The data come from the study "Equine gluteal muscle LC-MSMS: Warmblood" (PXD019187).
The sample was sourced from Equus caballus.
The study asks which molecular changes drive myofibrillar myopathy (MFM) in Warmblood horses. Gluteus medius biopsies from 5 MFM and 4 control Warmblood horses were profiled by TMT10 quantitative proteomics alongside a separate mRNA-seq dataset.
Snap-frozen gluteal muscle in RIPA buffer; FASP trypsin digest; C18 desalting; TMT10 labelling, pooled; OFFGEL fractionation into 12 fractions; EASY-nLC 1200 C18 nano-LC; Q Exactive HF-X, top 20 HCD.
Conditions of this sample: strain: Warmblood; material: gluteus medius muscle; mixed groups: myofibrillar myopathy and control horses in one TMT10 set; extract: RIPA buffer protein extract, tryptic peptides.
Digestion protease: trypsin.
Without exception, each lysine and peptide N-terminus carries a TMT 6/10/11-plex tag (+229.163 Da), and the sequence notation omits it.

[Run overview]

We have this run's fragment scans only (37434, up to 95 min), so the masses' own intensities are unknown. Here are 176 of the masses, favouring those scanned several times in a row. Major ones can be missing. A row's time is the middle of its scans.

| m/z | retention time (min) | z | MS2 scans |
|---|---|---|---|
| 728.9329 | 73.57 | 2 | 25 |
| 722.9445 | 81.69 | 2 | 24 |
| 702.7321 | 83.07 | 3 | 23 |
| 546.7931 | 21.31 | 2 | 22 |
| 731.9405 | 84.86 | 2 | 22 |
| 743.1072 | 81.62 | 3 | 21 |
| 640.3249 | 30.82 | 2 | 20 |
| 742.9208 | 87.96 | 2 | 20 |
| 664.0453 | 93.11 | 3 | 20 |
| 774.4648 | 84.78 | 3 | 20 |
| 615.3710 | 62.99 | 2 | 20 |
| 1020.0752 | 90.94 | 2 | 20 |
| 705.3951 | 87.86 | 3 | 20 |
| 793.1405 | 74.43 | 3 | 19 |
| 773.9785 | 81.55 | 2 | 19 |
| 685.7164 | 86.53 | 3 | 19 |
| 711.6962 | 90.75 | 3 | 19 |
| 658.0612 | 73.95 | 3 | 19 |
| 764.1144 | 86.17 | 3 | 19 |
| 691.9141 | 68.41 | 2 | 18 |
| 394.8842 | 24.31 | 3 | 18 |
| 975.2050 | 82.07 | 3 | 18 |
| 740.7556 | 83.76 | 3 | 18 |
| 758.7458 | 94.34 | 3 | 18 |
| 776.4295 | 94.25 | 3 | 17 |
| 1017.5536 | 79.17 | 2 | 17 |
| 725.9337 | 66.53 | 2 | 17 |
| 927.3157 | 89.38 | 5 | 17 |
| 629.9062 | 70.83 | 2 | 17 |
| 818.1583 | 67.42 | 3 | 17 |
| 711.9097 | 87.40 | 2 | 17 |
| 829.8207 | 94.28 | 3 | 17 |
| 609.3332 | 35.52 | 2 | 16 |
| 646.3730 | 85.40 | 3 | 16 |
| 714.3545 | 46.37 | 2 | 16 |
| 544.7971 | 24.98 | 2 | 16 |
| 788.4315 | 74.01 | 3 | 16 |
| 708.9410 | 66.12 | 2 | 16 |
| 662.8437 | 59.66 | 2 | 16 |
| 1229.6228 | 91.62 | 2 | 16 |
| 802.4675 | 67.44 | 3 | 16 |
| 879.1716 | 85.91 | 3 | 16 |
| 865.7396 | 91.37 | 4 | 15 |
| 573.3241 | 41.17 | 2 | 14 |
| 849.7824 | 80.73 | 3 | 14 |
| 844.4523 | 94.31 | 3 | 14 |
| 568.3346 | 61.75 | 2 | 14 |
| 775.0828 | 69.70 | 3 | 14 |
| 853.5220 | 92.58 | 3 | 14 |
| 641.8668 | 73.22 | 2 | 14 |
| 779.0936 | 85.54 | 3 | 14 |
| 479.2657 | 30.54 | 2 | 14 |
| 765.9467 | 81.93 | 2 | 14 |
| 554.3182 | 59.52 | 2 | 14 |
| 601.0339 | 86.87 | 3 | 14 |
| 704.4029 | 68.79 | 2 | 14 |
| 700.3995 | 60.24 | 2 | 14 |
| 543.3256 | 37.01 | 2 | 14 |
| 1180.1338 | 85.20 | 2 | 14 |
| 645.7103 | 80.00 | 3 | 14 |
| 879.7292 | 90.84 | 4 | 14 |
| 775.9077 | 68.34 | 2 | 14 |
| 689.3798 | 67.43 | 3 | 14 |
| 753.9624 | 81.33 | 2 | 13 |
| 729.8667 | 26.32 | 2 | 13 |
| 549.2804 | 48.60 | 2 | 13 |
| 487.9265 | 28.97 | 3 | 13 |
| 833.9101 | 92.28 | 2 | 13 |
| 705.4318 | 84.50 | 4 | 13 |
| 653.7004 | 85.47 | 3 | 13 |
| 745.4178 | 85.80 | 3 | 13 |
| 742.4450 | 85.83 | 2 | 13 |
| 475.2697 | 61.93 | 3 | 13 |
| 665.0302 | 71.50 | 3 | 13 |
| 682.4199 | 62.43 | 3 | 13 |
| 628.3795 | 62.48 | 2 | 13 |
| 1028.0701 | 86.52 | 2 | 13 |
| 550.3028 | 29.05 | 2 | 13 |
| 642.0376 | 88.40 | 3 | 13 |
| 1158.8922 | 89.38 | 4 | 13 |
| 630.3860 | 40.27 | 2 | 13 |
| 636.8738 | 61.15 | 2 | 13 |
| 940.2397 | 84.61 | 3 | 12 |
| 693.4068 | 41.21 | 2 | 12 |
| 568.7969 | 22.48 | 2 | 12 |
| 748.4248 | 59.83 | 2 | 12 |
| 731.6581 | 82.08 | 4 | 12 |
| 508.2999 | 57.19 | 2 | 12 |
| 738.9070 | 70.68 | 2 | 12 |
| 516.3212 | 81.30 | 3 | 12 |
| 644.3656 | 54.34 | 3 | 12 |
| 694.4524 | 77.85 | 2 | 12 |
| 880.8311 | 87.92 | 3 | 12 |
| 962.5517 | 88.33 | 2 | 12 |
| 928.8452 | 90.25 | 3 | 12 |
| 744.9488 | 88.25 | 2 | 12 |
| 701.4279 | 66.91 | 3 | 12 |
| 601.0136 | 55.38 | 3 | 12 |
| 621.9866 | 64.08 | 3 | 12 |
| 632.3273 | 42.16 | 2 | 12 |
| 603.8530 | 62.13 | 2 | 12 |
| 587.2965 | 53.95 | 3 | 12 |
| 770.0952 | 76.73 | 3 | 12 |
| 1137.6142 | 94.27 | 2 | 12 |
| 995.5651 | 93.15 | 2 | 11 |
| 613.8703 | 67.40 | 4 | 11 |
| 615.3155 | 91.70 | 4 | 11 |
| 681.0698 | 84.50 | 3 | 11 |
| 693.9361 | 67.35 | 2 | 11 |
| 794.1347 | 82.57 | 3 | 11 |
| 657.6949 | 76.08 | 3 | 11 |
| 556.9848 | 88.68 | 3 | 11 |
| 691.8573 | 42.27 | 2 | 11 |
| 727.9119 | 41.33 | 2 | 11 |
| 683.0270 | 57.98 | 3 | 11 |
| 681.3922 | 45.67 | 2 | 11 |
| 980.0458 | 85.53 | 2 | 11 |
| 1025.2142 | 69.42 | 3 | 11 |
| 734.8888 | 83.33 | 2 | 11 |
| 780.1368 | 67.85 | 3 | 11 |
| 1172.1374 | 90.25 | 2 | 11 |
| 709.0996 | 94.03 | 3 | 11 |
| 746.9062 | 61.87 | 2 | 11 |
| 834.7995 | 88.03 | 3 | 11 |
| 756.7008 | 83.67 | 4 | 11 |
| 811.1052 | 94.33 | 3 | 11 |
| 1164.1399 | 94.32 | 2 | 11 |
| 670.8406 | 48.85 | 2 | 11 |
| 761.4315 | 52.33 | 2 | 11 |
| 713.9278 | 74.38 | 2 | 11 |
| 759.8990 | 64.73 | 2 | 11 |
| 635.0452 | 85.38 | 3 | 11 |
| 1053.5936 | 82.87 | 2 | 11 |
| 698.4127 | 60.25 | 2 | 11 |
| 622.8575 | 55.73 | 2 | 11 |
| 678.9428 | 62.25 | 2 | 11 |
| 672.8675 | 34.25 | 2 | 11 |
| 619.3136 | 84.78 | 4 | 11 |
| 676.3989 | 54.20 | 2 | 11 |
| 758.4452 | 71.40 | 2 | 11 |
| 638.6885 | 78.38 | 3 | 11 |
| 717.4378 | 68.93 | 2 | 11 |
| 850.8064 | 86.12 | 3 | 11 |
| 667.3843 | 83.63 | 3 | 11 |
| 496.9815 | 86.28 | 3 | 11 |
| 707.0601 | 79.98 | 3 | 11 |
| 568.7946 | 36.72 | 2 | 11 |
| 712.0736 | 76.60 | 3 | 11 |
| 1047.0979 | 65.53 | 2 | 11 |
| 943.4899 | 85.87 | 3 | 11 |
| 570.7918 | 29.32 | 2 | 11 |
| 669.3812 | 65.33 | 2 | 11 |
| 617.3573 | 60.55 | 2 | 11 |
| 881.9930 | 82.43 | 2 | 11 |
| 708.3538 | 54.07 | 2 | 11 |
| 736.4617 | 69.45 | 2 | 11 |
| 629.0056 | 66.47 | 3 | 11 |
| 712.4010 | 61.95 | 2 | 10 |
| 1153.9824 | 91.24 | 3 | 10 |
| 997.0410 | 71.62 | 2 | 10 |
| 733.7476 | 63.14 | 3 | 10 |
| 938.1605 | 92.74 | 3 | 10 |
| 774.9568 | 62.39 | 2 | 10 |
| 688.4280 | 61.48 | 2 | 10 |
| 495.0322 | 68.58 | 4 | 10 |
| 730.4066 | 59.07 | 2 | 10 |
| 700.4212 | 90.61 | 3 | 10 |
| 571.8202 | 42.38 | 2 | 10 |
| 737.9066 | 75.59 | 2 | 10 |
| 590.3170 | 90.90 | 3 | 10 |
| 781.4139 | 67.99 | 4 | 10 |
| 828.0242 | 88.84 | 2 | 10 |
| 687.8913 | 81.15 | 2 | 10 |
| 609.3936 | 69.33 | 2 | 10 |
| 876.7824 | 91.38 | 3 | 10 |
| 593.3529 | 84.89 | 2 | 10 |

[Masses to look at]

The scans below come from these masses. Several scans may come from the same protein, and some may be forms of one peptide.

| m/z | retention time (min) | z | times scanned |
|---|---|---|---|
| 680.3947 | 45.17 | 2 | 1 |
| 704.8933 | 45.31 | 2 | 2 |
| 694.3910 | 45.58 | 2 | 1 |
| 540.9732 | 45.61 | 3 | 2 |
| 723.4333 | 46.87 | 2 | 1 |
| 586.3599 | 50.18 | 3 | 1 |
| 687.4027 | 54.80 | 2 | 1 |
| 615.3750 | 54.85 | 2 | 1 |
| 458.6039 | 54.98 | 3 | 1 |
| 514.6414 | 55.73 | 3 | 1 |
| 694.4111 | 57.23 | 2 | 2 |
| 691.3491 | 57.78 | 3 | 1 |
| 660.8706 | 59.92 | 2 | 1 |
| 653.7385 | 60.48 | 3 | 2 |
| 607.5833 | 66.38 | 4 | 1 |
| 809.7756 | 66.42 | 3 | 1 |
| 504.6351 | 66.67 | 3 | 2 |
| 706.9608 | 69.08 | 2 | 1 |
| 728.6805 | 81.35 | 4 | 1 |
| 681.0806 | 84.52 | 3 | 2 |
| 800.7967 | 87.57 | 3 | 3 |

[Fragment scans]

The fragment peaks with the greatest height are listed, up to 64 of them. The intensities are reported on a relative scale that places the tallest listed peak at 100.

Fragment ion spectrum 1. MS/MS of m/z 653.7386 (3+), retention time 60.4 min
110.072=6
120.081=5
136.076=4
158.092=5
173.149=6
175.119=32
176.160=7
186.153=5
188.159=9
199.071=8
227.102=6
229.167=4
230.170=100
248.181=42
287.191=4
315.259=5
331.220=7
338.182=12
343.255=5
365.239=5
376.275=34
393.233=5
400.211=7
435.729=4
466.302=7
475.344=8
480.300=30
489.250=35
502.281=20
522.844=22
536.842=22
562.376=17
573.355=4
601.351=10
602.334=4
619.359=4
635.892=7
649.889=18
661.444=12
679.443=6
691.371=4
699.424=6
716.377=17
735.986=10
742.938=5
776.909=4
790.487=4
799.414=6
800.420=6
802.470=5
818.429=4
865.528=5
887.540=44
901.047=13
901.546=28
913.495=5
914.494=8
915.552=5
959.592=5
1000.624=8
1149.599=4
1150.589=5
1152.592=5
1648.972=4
Proposed sequence: GSDIKLPEVSVK (prob. 99%)
Source protein: AHNAK nucleoprotein (AHNAK, A0A3Q2HJF2)
Fragment ions:
tag ion: 230.170
b_1: 287.191
y_1: 376.275
y_2: 475.344
b_5++: 480.300
b_3: 489.250
b_6++: 536.842
y_3: 562.376
b_4: 602.334
b_8++: 649.889
y_4: 661.444
y_8++: 679.443
b_9++: 699.424
y_9++: 735.986
b_10++: 742.938
y_5: 790.487
y_6: 887.540
b_5: 959.592
y_7: 1000.624

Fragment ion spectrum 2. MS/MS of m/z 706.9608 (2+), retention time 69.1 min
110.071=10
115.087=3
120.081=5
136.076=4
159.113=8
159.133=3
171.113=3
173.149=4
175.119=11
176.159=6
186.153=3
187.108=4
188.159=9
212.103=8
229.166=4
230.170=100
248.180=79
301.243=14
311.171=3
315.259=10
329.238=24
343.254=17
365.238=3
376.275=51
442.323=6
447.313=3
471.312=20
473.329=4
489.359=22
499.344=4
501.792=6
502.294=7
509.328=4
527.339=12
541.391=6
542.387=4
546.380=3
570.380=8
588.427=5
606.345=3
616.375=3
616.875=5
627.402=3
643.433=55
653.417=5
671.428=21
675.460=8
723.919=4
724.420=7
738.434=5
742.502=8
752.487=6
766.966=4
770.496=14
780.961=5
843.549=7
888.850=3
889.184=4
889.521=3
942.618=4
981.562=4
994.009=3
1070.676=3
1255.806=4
Proposed sequence: LQVTVPGIK (prob. 99%)
Source protein: AHNAK nucleoprotein (AHNAK, A0A3Q2HJF2)
Fragment ions:
tag ion: 230.170
a_1: 315.259
b_1: 343.254
y_1: 376.275
b_2: 471.312
y_2: 489.359
a_3: 542.387
y_3: 546.380
b_3: 570.380
y_4: 643.433
b_4-H2O: 653.417
b_4: 671.428
y_5: 742.502
b_5-H2O: 752.487
b_5: 770.496
y_6: 843.549
y_7: 942.618
y_8: 1070.676

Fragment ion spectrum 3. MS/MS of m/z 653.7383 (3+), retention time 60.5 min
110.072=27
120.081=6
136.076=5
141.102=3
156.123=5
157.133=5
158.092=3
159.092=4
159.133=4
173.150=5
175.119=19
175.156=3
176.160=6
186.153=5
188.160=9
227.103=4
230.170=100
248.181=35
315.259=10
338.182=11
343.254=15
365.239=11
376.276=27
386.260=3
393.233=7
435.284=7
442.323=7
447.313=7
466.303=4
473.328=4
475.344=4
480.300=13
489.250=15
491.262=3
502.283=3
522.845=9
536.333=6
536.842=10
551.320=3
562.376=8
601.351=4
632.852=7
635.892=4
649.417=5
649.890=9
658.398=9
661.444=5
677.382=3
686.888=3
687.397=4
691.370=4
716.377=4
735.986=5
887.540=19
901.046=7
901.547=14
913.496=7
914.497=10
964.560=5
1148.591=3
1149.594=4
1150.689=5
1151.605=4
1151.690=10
The same precursor as scan 1 and at about the same time. Recurring here: that scan's b_6++, b_8++, y_1, y_2, y_3, y_4, y_6 and y_9++.
Proposed sequence: GSDIKLPEVSVK (prob. 99%)
Source protein: AHNAK nucleoprotein (AHNAK, A0A3Q2HJF2)
Fragment ions:
tag ion: 230.170
y_1: 376.276
y_2: 475.344
b_5++: 480.300
b_3: 489.250
b_6++: 536.842
y_3: 562.376
b_8++: 649.890
y_4: 661.444
y_9++: 735.986
y_6: 887.540

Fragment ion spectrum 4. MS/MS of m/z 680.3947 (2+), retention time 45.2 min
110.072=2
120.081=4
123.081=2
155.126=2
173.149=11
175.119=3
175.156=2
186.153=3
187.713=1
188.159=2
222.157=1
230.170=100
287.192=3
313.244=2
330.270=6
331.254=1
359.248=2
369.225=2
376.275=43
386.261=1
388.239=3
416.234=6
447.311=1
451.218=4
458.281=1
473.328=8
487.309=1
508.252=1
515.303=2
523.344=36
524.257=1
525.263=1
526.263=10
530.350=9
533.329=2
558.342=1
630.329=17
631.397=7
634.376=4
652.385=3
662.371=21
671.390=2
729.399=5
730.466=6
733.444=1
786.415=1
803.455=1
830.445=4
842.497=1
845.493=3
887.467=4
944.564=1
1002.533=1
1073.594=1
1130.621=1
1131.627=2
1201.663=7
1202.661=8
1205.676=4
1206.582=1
Proposed sequence: GEVDVTGPK (prob. 99%)
Source protein: AHNAK nucleoprotein (AHNAK, A0A3Q2HJF2)
Fragment ions:
tag ion: 230.170
b_1: 287.192
y_1-NH3: 359.248
y_1: 376.275
a_2: 388.239
b_2: 416.234
y_2: 473.328
a_3: 487.309
b_3: 515.303
y_3: 530.350
b_4: 630.329
y_4: 631.397
parent-H2O++: 671.390
b_5: 729.399
y_5: 730.466
b_6: 830.445
y_6: 845.493
b_7: 887.467
y_7: 944.564
y_8: 1073.594

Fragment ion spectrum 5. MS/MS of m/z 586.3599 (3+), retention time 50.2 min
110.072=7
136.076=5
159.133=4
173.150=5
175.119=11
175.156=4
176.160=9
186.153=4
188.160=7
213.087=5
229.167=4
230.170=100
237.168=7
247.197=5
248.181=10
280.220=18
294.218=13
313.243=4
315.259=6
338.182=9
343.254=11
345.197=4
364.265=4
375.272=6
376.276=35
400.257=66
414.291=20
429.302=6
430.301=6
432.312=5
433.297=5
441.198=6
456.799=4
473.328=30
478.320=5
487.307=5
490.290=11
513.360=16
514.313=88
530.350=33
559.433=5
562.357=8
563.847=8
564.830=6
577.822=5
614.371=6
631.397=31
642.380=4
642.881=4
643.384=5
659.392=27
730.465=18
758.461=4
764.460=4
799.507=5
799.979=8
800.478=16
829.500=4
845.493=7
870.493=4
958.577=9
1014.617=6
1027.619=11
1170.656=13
Proposed sequence: KPDIDVTGPK (prob. 99%)
Source protein: AHNAK nucleoprotein (AHNAK, A0A3Q2HJF2)
Fragment ions:
int PD: 213.087
tag ion: 230.170
y_2++: 237.168
b_1++: 294.218
y_1: 376.276
b_3++: 400.257
int PDID: 441.198
b_4++: 456.799
y_2: 473.328
b_5++: 514.313
y_3: 530.350
a_1: 559.433
b_6++: 563.847
b_7++: 614.371
y_4: 631.397
b_8++: 642.881
b_8++ iso1: 643.384
y_5: 730.465
b_3: 799.507
y_6: 845.493
y_7: 958.577
b_5: 1027.619
y_9: 1170.656

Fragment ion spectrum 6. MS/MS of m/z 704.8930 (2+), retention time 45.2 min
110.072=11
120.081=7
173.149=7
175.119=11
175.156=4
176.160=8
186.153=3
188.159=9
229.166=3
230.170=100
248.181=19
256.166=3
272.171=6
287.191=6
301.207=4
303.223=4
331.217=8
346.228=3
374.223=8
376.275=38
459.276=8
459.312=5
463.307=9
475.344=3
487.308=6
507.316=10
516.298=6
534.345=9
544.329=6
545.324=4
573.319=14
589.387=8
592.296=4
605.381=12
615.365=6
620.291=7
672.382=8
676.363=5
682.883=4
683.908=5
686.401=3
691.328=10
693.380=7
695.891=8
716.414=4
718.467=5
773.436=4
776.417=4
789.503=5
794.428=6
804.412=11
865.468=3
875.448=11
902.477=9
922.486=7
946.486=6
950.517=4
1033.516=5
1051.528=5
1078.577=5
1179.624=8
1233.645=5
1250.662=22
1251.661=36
Proposed sequence: GSLGATGEMK (prob. 99%)
Source protein: AHNAK nucleoprotein (AHNAK, A0A3Q2HJF2)
Fragment ions:
tag ion: 230.170
b_1: 287.191
a_2: 346.228
b_2: 374.223
y_1: 376.275
a_3: 459.312
b_3: 487.308
y_2: 507.316
b_4: 544.329
b_4 iso1: 545.324
b_5: 615.365
y_4: 693.380
parent-H2O++: 695.891
b_6: 716.414
b_7: 773.436
y_5-H2O: 776.417
y_5: 794.428
y_6: 865.468
b_8: 902.477
y_7: 922.486
b_9: 1033.516

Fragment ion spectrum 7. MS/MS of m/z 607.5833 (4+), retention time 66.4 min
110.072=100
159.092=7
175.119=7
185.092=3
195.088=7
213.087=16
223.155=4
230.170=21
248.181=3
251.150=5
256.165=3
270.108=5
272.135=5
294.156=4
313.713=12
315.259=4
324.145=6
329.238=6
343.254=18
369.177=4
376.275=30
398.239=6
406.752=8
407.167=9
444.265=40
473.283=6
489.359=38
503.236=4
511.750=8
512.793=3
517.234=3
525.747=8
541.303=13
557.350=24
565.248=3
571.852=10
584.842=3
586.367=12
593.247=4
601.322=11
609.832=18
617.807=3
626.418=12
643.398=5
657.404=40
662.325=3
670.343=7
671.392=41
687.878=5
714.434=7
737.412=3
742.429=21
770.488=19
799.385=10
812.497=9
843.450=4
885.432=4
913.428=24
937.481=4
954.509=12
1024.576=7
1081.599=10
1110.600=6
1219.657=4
Proposed sequence: VDINAPDVGVHGPDWHLK (prob. 99%)
Source protein: AHNAK nucleoprotein (AHNAK, A0A3Q2HJF2)
Fragment ions:
immonium H: 110.072
immonium W: 159.092
int PD-CO: 185.092
int HG: 195.088
int PD: 213.087
int HL-CO: 223.155
tag ion: 230.170
int HL: 251.150
int VGV: 256.165
int GPD: 270.108
int GVH: 294.156
y_3++: 313.713
int WH: 324.145
b_1: 329.238
int PDVG: 369.177
y_1: 376.275
y_4-NH3++: 398.239
y_4++: 406.752
int HGPD: 407.167
b_2: 444.265
y_2: 489.359
y_6++: 512.793
y_7++: 541.303
b_3: 557.350
y_8-NH3++: 601.322
y_8++: 609.832
y_3: 626.418
a_4: 643.398
b_4: 671.392
y_10++: 687.878
a_5: 714.434
y_11++: 737.412
b_5: 742.429
y_4: 812.497
y_13++: 843.450
b_7-NH3: 937.481
b_7: 954.509
y_6: 1024.576
y_7: 1081.599
b_9: 1110.600

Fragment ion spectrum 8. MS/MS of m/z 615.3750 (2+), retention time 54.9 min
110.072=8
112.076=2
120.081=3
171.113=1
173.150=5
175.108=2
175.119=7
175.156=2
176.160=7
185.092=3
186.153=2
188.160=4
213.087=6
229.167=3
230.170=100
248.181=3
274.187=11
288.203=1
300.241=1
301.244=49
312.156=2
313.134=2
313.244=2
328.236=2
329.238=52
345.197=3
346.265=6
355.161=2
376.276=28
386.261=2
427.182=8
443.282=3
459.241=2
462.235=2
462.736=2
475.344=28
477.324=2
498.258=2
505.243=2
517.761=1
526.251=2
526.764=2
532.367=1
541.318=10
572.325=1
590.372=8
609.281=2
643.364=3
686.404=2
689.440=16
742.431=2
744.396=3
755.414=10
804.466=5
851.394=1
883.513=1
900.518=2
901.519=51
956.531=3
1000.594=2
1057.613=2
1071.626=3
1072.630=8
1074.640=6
Proposed sequence: VPDVDVK (prob. 99%)
Source protein: AHNAK nucleoprotein (AHNAK, A0A3Q2HJF2)
Fragment ions:
int PD-CO: 185.092
int PD: 213.087
tag ion: 230.170
a_1: 301.244
int PDV: 312.156
b_1: 329.238
y_1: 376.276
int PDVD: 427.182
y_2: 475.344
int PDVDV: 526.251
b_3: 541.318
y_3: 590.372
y_4: 689.440
b_5: 755.414
y_5: 804.466
y_6-H2O: 883.513
y_6: 901.519

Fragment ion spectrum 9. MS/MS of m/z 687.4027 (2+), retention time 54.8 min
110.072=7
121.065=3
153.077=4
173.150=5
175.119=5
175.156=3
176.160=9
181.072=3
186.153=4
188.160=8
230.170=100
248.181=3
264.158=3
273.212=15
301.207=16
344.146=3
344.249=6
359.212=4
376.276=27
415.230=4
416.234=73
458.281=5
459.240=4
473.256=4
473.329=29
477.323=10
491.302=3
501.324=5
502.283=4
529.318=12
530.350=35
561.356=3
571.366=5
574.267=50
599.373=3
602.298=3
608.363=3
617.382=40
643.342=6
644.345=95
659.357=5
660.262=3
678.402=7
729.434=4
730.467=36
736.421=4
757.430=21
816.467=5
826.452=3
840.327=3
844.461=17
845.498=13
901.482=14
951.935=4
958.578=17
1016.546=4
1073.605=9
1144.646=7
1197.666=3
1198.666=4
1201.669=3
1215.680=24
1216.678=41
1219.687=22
Proposed sequence: ADIDISGPK (prob. 99%)
Source protein: AHNAK nucleoprotein (AHNAK, A0A3Q2HJF2)
Fragment ions:
tag ion: 230.170
a_1: 273.212
b_1: 301.207
int DID: 344.146
y_1: 376.276
b_2: 416.234
y_2: 473.329
a_3: 501.324
b_3: 529.318
y_3: 530.350
y_4-H2O: 599.373
y_4: 617.382
b_4: 644.345
parent-H2O++: 678.402
a_5: 729.434
y_5: 730.467
b_5: 757.430
a_6: 816.467
b_6-H2O: 826.452
b_6: 844.461
y_6: 845.498
b_7: 901.482
y_7: 958.578
y_8: 1073.605

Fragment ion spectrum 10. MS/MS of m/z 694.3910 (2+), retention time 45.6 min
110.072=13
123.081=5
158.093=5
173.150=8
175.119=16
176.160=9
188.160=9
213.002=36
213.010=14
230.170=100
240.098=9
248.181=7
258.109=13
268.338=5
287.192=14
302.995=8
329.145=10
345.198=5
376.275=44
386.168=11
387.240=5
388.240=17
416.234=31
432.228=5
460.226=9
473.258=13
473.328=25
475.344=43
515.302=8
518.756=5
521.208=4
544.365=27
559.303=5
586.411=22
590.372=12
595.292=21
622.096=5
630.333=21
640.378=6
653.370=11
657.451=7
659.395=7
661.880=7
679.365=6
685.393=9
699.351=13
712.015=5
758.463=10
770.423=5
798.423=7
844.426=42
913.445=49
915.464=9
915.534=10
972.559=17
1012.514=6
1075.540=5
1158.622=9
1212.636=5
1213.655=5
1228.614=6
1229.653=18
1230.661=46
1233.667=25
Proposed sequence: GEGPEVDVK (prob. 85%); GEVDVDAPK (prob. 5%)
More than one sequence is compatible with the scan.
Source protein: AHNAK nucleoprotein (AHNAK, A0A3Q2HJF2)
Fragment ions (top candidate):
tag ion: 230.170
b_1: 287.192
y_1: 376.275
a_2: 388.240
b_2: 416.234
b_3: 473.258
y_2: 475.344
y_3: 590.372
parent-H2O++: 685.393
b_5: 699.351
a_6: 770.423
b_6: 798.423
b_7: 913.445
y_6: 915.534
y_7: 972.559
b_8: 1012.514

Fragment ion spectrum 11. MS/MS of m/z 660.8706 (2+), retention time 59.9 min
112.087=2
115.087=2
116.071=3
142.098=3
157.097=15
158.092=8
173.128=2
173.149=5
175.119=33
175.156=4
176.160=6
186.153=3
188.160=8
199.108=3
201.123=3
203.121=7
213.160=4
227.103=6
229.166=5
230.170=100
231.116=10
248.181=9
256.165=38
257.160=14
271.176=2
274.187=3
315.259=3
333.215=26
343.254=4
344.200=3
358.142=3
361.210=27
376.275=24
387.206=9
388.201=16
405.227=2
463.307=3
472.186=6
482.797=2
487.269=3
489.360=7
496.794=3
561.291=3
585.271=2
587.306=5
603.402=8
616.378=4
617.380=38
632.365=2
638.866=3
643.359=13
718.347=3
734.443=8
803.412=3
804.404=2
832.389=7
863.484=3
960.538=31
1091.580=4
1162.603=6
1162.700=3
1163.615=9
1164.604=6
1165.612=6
Proposed sequence: MPEMNLK (prob. 50%); MPEMNIK (prob. 50%)
These differ only by I and L, which have the same mass.
Source protein: AHNAK nucleoprotein (AHNAK, A0A3Q2HJF2)
Fragment ions (top candidate):
tag ion: 230.170
a_1: 333.215
int PEM: 358.142
b_1: 361.210
y_1: 376.275
int PEMN: 472.186
y_2: 489.360
int PEMNL: 585.271
b_3: 587.306
y_3: 603.402
b_4: 718.347
y_4: 734.443
a_5: 804.404
b_5: 832.389
y_5: 863.484
y_6: 960.538

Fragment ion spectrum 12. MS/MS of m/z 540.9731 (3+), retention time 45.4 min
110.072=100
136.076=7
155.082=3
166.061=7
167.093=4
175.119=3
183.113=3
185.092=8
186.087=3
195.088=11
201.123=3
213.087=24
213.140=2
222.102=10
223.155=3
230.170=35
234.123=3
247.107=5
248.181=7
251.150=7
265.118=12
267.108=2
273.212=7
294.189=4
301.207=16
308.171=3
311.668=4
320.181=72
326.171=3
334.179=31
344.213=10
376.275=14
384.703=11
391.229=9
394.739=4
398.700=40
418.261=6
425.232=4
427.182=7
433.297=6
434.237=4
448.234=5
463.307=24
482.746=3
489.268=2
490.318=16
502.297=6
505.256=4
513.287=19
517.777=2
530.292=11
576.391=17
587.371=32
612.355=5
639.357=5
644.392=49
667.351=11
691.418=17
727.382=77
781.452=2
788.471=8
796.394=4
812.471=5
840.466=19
Proposed sequence: APDVDIHGPGGK (prob. 99%)
Source protein: AHNAK nucleoprotein (AHNAK, A0A3Q2HJF2)
Fragment ions:
immonium H: 110.072
int GP: 155.082
int HG-CO: 167.093
int PD-CO: 185.092
int HG: 195.088
int PD: 213.087
int IH-CO: 223.155
tag ion: 230.170
int IH: 251.150
a_1: 273.212
y_4++: 294.189
b_1: 301.207
int IHG: 308.171
y_1: 376.275
y_6++: 391.229
int PDVD: 427.182
y_2: 433.297
b_7++: 489.268
y_3: 490.318
b_3: 513.287
b_8++: 517.777
y_4: 587.371
b_4: 612.355
y_5: 644.392
b_5: 727.382
y_6: 781.452
a_6: 812.471
b_6: 840.466

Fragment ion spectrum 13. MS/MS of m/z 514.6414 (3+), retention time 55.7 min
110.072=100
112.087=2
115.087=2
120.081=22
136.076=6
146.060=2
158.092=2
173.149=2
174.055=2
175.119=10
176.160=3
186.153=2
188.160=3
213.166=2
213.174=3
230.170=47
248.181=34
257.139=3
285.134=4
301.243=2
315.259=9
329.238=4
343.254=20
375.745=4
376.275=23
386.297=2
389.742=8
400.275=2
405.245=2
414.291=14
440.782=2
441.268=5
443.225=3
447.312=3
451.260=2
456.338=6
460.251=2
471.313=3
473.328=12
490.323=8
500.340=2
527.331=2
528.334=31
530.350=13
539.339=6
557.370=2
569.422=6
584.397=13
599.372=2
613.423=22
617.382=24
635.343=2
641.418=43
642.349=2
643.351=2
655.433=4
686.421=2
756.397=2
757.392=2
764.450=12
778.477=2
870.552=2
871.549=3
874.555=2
Proposed sequence: LAGGLHFSGPK (prob. 99%)
Source protein: AHNAK nucleoprotein (AHNAK, A0A3Q2HJF2)
Fragment ions:
immonium H: 110.072
immonium F: 120.081
tag ion: 230.170
int HF-CO: 257.139
int HF: 285.134
a_1: 315.259
b_1: 343.254
y_1: 376.275
a_2: 386.297
b_6++: 389.742
b_2: 414.291
y_6++: 451.260
b_3: 471.313
y_2: 473.328
a_4: 500.340
b_4: 528.334
y_3: 530.350
y_4-H2O: 599.372
a_5: 613.423
y_4: 617.382
b_5: 641.418
y_5: 764.450
b_6: 778.477

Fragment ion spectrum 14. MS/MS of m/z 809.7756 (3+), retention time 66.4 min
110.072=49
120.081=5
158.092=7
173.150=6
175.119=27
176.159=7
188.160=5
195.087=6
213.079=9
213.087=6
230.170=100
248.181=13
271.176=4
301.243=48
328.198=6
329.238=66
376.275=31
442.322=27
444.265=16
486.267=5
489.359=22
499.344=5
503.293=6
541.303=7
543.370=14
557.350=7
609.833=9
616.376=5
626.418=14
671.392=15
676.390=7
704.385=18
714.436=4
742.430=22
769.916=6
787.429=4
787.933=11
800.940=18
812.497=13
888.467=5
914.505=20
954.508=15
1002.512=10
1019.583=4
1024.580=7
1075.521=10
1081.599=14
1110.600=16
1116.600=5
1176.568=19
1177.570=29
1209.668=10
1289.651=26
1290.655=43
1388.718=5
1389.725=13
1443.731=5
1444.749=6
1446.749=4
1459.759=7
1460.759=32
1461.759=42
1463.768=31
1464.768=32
Same neutral mass as scan 7, at another charge and at about the same time. Shared peaks include that scan's y_1, y_2, y_3, y_4, y_6, y_7, y_7++ and y_8++.
Proposed sequence: VDINAPDVGVHGPDWHLK (prob. 99%)
Source protein: AHNAK nucleoprotein (AHNAK, A0A3Q2HJF2)
Fragment ions:
immonium H: 110.072
tag ion: 230.170
a_1: 301.243
b_1: 329.238
y_1: 376.275
b_2: 444.265
y_2: 489.359
y_7++: 541.303
b_3: 557.350
y_8++: 609.833
y_3: 626.418
b_4: 671.392
a_5: 714.436
b_5: 742.430
y_4: 812.497
b_7: 954.508
y_6: 1024.580
y_7: 1081.599
b_9: 1110.600
b_10: 1209.668

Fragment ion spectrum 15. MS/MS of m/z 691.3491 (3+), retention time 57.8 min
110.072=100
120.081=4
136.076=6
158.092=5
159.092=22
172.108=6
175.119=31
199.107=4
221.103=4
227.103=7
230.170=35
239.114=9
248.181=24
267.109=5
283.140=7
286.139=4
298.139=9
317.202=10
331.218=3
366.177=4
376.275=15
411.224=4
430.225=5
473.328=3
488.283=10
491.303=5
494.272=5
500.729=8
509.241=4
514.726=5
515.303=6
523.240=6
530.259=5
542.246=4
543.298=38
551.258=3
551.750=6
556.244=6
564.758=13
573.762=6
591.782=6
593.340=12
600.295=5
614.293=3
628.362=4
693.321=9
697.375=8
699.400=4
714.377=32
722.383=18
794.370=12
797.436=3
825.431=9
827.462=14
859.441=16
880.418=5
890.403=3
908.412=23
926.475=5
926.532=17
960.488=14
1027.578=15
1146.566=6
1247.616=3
Proposed sequence: SPEPGQTWTHEVFTAR (prob. 99%)
Source protein: AHNAK nucleoprotein (AHNAK, A0A3Q2HJF2)
Fragment ions:
immonium H: 110.072
immonium F: 120.081
y_1-NH3: 158.092
immonium W: 159.092
y_1: 175.119
int PE-CO: 199.107
int TH-H2O: 221.103
int PE: 227.103
tag ion: 230.170
int TH: 239.114
int HE: 267.109
int PGQ: 283.140
b_1: 317.202
int HEV: 366.177
y_7++: 430.225
y_4: 494.272
int PEPGQ: 509.241
a_3: 515.303
b_3: 543.298
y_5: 593.340
b_5: 697.375
y_6: 722.383
a_6: 797.436
b_6: 825.431
y_7: 859.441
b_7: 926.475
y_8: 960.488
y_9: 1146.566
y_10: 1247.616

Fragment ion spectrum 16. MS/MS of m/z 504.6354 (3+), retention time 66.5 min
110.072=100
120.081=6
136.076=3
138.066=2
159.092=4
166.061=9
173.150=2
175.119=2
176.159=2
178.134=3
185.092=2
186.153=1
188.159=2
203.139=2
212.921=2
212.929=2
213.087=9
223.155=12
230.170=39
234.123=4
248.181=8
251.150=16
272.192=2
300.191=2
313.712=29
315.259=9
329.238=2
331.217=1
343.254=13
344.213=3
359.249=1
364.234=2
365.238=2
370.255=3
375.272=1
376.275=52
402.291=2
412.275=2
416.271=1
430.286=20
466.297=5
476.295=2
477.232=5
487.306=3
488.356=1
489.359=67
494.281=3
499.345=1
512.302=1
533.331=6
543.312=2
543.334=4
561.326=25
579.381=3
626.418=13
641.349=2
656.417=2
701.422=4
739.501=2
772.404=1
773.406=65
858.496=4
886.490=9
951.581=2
Proposed sequence: ISMPDIHLK (prob. 99%)
Source protein: AHNAK nucleoprotein (AHNAK, A0A3Q2HJF2)
Fragment ions:
immonium H: 110.072
int PD-CO: 185.092
int PD: 213.087
int IH-CO: 223.155
tag ion: 230.170
int IH: 251.150
y_3++: 313.712
a_1: 315.259
b_1: 343.254
y_1-NH3: 359.249
int IHL: 364.234
y_4++: 370.255
y_1: 376.275
a_2: 402.291
b_2-H2O: 412.275
b_2: 430.286
y_6++: 476.295
y_2: 489.359
a_3: 533.331
b_3-H2O: 543.312
b_3: 561.326
y_3: 626.418
y_4: 739.501
b_5: 773.406
a_6: 858.496
b_6: 886.490
y_6: 951.581

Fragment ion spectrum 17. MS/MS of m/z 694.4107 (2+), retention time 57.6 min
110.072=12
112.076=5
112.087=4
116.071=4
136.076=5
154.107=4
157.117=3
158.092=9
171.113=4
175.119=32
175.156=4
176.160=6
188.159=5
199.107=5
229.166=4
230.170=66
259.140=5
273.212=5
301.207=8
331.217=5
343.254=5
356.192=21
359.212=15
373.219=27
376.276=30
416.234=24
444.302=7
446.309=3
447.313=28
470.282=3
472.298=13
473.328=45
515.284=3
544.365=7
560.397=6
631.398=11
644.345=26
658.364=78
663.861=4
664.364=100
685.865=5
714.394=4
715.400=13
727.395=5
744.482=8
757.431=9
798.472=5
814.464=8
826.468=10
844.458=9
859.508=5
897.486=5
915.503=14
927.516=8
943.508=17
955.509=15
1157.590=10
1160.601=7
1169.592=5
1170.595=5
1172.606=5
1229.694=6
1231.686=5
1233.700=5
Proposed sequence: ADIDLSAPK (prob. 99%)
Source protein: AHNAK nucleoprotein (AHNAK, A0A3Q2HJF2)
Fragment ions:
tag ion: 230.170
a_1: 273.212
b_1: 301.207
y_1: 376.276
b_2: 416.234
y_2: 473.328
y_3: 544.365
y_4: 631.398
b_4: 644.345
y_5: 744.482
b_5: 757.431
b_6: 844.458
y_6: 859.508
b_7-H2O: 897.486
b_7: 915.503

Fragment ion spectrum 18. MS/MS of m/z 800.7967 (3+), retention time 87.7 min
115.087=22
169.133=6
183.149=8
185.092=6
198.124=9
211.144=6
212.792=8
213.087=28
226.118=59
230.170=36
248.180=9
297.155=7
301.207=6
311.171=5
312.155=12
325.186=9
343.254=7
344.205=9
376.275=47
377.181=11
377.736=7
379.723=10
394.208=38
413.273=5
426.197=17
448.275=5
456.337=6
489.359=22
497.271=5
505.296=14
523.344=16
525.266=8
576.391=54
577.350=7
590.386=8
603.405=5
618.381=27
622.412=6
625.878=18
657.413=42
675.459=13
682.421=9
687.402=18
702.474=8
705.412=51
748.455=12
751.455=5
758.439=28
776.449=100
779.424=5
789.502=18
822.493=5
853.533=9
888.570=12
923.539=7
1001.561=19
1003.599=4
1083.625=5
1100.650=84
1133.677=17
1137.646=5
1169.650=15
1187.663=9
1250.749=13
Proposed sequence: AFGISAPQVSIPDVNVSLK (prob. 99%)
Source protein: AHNAK nucleoprotein (AHNAK, A0A3Q2HJF2)
Fragment ions:
int IP-CO: 183.149
int PD-CO: 185.092
int PQ-CO: 198.124
int IP: 211.144
int PD: 213.087
int PQ: 226.118
tag ion: 230.170
int APQ: 297.155
b_1: 301.207
int PDV: 312.155
int PQV: 325.186
y_1: 376.275
int PDVN: 426.197
b_2: 448.275
y_2: 489.359
b_3: 505.296
int PDVNV: 525.266
y_3: 576.391
a_4: 590.386
b_4: 618.381
y_4: 675.459
b_5-H2O: 687.402
b_5: 705.412
a_6: 748.455
b_6-H2O: 758.439
b_6: 776.449
y_5: 789.502
y_6: 888.570
b_8: 1001.561
y_7: 1003.599
b_10-H2O: 1169.650
b_10: 1187.663

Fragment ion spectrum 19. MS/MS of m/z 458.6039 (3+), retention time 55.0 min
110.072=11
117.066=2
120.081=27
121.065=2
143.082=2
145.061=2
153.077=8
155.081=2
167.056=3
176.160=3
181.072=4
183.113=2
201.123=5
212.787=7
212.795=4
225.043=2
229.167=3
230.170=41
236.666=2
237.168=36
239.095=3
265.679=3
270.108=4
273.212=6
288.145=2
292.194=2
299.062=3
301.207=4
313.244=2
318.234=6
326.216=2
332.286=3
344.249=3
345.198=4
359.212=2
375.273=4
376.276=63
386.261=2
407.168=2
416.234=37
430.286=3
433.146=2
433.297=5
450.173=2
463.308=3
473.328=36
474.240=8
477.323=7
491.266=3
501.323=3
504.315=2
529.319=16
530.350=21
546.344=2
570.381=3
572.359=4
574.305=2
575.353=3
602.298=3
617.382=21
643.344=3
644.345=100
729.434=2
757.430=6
The same neutral mass as scan 9, at another charge and at about the same time. The peaks in common include scan 9's b_2, b_3, b_4, b_5, y_1, y_2, y_3 and y_4.
Proposed sequence: ADIDISGPK (prob. 99%)
Source protein: AHNAK nucleoprotein (AHNAK, A0A3Q2HJF2)
Fragment ions:
int SG-CO: 117.066
int SG: 145.061
int GP: 155.081
int IS-H2O: 183.113
int IS: 201.123
tag ion: 230.170
y_2++: 237.168
y_3++: 265.679
a_1: 273.212
b_1: 301.207
y_1: 376.276
b_2: 416.234
y_2: 473.328
a_3: 501.323
b_3: 529.319
y_3: 530.350
y_4: 617.382
b_4: 644.345
a_5: 729.434
b_5: 757.430

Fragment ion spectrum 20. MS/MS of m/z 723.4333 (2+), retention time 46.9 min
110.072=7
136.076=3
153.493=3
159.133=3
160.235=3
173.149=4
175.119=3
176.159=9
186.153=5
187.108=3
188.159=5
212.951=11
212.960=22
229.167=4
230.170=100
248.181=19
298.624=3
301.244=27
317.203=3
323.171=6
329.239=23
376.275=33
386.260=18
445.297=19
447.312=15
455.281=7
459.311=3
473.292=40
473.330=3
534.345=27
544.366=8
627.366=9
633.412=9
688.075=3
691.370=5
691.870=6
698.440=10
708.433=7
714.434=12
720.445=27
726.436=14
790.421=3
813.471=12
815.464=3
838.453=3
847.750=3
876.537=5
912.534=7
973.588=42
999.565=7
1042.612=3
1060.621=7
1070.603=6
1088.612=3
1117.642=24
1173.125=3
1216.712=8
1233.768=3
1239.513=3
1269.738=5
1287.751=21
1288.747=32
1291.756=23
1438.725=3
Proposed sequence: VGSPGVSVSAK (prob. 99%)
Source protein: AHNAK nucleoprotein (AHNAK, A0A3Q2HJF2)
Fragment ions:
int VS: 187.108
tag ion: 230.170
a_1: 301.244
b_1: 329.239
y_1: 376.275
b_2: 386.260
a_3: 445.297
y_2: 447.312
b_3-H2O: 455.281
b_3: 473.292
y_3: 534.345
b_5: 627.366
y_4: 633.412
a_6: 698.440
parent-H2O++: 714.434
y_5: 720.445
b_6: 726.436
b_7: 813.471
y_7: 876.537
b_8: 912.534
y_8: 973.588
b_9: 999.565
y_9-H2O: 1042.612
y_9: 1060.621
b_10: 1070.603
y_10: 1117.642

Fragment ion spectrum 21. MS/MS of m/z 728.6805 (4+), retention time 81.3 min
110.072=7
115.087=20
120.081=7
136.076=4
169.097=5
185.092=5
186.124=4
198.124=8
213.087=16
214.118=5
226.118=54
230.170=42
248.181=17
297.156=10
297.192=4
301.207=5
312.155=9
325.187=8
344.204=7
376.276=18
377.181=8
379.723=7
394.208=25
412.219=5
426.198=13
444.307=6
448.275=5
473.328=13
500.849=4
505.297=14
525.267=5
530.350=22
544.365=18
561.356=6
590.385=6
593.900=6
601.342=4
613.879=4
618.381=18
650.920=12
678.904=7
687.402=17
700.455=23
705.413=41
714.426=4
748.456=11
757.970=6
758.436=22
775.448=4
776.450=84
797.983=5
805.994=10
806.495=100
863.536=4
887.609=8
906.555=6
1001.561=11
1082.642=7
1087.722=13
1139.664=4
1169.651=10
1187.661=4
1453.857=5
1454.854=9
Against scan 18, this peptide measures about 511.32 Da heavier. Shared peaks include scan 18's b_2, b_3, b_4, b_5, b_6, b_8, b_10 and y_1. Moved by the same mass: that scan's y_3 to 1087.722 (y_6 here).
Proposed sequence: AFGISAPQVSIPDVNVSLKGPK (prob. 99%)
Source protein: AHNAK nucleoprotein (AHNAK, A0A3Q2HJF2)
Fragment ions:
immonium F: 120.081
int AP: 169.097
int PD-CO: 185.092
int VN-CO: 186.124
int PQ-CO: 198.124
int PD: 213.087
int VN: 214.118
int PQ: 226.118
tag ion: 230.170
int APQ: 297.156
b_1: 301.207
int PDV: 312.155
int PQV: 325.187
y_1: 376.276
int PQVS: 412.219
int PDVN: 426.198
y_4++: 444.307
b_2: 448.275
y_2: 473.328
y_5++: 500.849
b_3: 505.297
int PDVNV: 525.267
y_3: 530.350
y_6++: 544.365
a_4: 590.385
y_7++: 593.900
b_4: 618.381
y_8++: 650.920
b_5-H2O: 687.402
y_9++: 700.455
b_5: 705.413
a_6: 748.456
y_10++: 757.970
b_6-H2O: 758.436
b_6: 776.450
y_11-NH3++: 797.983
y_11++: 806.495
y_4: 887.609
y_13++: 906.555
b_8: 1001.561
y_6: 1087.722
b_10-H2O: 1169.651
b_10: 1187.661

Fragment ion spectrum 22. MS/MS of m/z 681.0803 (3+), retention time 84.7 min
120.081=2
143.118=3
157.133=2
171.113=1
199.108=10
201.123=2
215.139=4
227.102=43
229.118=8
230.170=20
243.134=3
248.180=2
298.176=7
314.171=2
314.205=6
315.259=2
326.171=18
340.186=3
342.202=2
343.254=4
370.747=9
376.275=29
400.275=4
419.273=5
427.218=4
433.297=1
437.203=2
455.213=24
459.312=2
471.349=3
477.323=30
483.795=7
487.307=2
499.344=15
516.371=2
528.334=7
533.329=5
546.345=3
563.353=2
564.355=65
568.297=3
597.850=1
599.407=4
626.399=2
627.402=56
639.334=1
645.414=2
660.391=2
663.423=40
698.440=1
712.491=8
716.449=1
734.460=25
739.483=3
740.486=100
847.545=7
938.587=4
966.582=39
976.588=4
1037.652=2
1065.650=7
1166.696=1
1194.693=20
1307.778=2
Proposed sequence: IGVQLPEVELAVSTK (prob. 99%)
Source protein: AHNAK nucleoprotein (AHNAK, A0A3Q2HJF2)
Fragment ions:
int AV-CO: 143.118
int AV: 171.113
int PE-CO: 199.108
int EV-CO: 201.123
int EL-CO: 215.139
int PE: 227.102
int EV: 229.118
tag ion: 230.170
int EL: 243.134
int ELA: 314.171
a_1: 315.259
int PEV: 326.171
int LPE: 340.186
int VEL: 342.202
b_1: 343.254
y_1: 376.275
b_2: 400.275
int PEVE: 455.213
y_2-H2O: 459.312
a_3: 471.349
y_2: 477.323
b_3: 499.344
y_3-H2O: 546.345
y_3: 564.355
int PEVEL: 568.297
a_4: 599.407
b_4: 627.402
int PEVELA: 639.334
y_4-H2O: 645.414
y_4: 663.423
a_5: 712.491
y_5-H2O: 716.449
y_5: 734.460
b_5: 740.486
y_6: 847.545
a_7: 938.587
b_7: 966.582
y_7: 976.588
a_8: 1037.652
b_8: 1065.650
a_9: 1166.696
b_9: 1194.693
b_10: 1307.778

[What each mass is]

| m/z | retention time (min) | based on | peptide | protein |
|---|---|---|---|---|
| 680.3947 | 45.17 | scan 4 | GEVDVTGPK | AHNAK |
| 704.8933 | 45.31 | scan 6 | GSLGATGEMK | AHNAK |
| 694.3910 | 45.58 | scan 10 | GEGPEVDVK | AHNAK |
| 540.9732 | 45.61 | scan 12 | APDVDIHGPGGK | AHNAK |
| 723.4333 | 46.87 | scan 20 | VGSPGVSVSAK | AHNAK |
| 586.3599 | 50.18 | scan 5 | KPDIDVTGPK | AHNAK |
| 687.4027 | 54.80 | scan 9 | ADIDISGPK | AHNAK |
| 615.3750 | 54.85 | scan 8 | VPDVDVK | AHNAK |
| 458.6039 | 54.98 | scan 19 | ADIDISGPK | AHNAK |
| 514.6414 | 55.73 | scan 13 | LAGGLHFSGPK | AHNAK |
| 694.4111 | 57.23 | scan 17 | ADIDLSAPK | AHNAK |
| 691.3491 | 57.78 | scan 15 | SPEPGQTWTHEVFTAR | AHNAK |
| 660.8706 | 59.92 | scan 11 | MPEMNLK (I or L uncertain) | AHNAK |
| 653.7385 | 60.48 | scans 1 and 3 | GSDIKLPEVSVK | AHNAK |
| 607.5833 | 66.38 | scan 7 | VDINAPDVGVHGPDWHLK | AHNAK |
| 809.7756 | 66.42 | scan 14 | VDINAPDVGVHGPDWHLK | AHNAK |
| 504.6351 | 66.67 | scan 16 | ISMPDIHLK | AHNAK |
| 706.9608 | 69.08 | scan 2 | LQVTVPGIK | AHNAK |
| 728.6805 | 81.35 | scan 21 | AFGISAPQVSIPDVNVSLKGPK | AHNAK |
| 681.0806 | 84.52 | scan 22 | IGVQLPEVELAVSTK | AHNAK |
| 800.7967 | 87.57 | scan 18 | AFGISAPQVSIPDVNVSLK | AHNAK |

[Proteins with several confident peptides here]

- Scans 1, 2, 3, 4, 5, 6, 7, 8, 9, 10, 11, 12, 13, 14, 15, 16, 17, 18, 19, 20, 21 and 22: 19 peptides of AHNAK nucleoprotein (AHNAK, A0A3Q2HJF2). These scans cover residues 94-109, 241-260, 417-428, 682-693, 808-814, 904-912, 1098-1104, 1492-1509, 1525-1533, 1920-1928, 2840-2848, 3364-3373, 3948-3956, 5175-5196, 5462-5471, 5608-5618 and 5869-5883 of its 5885 residues.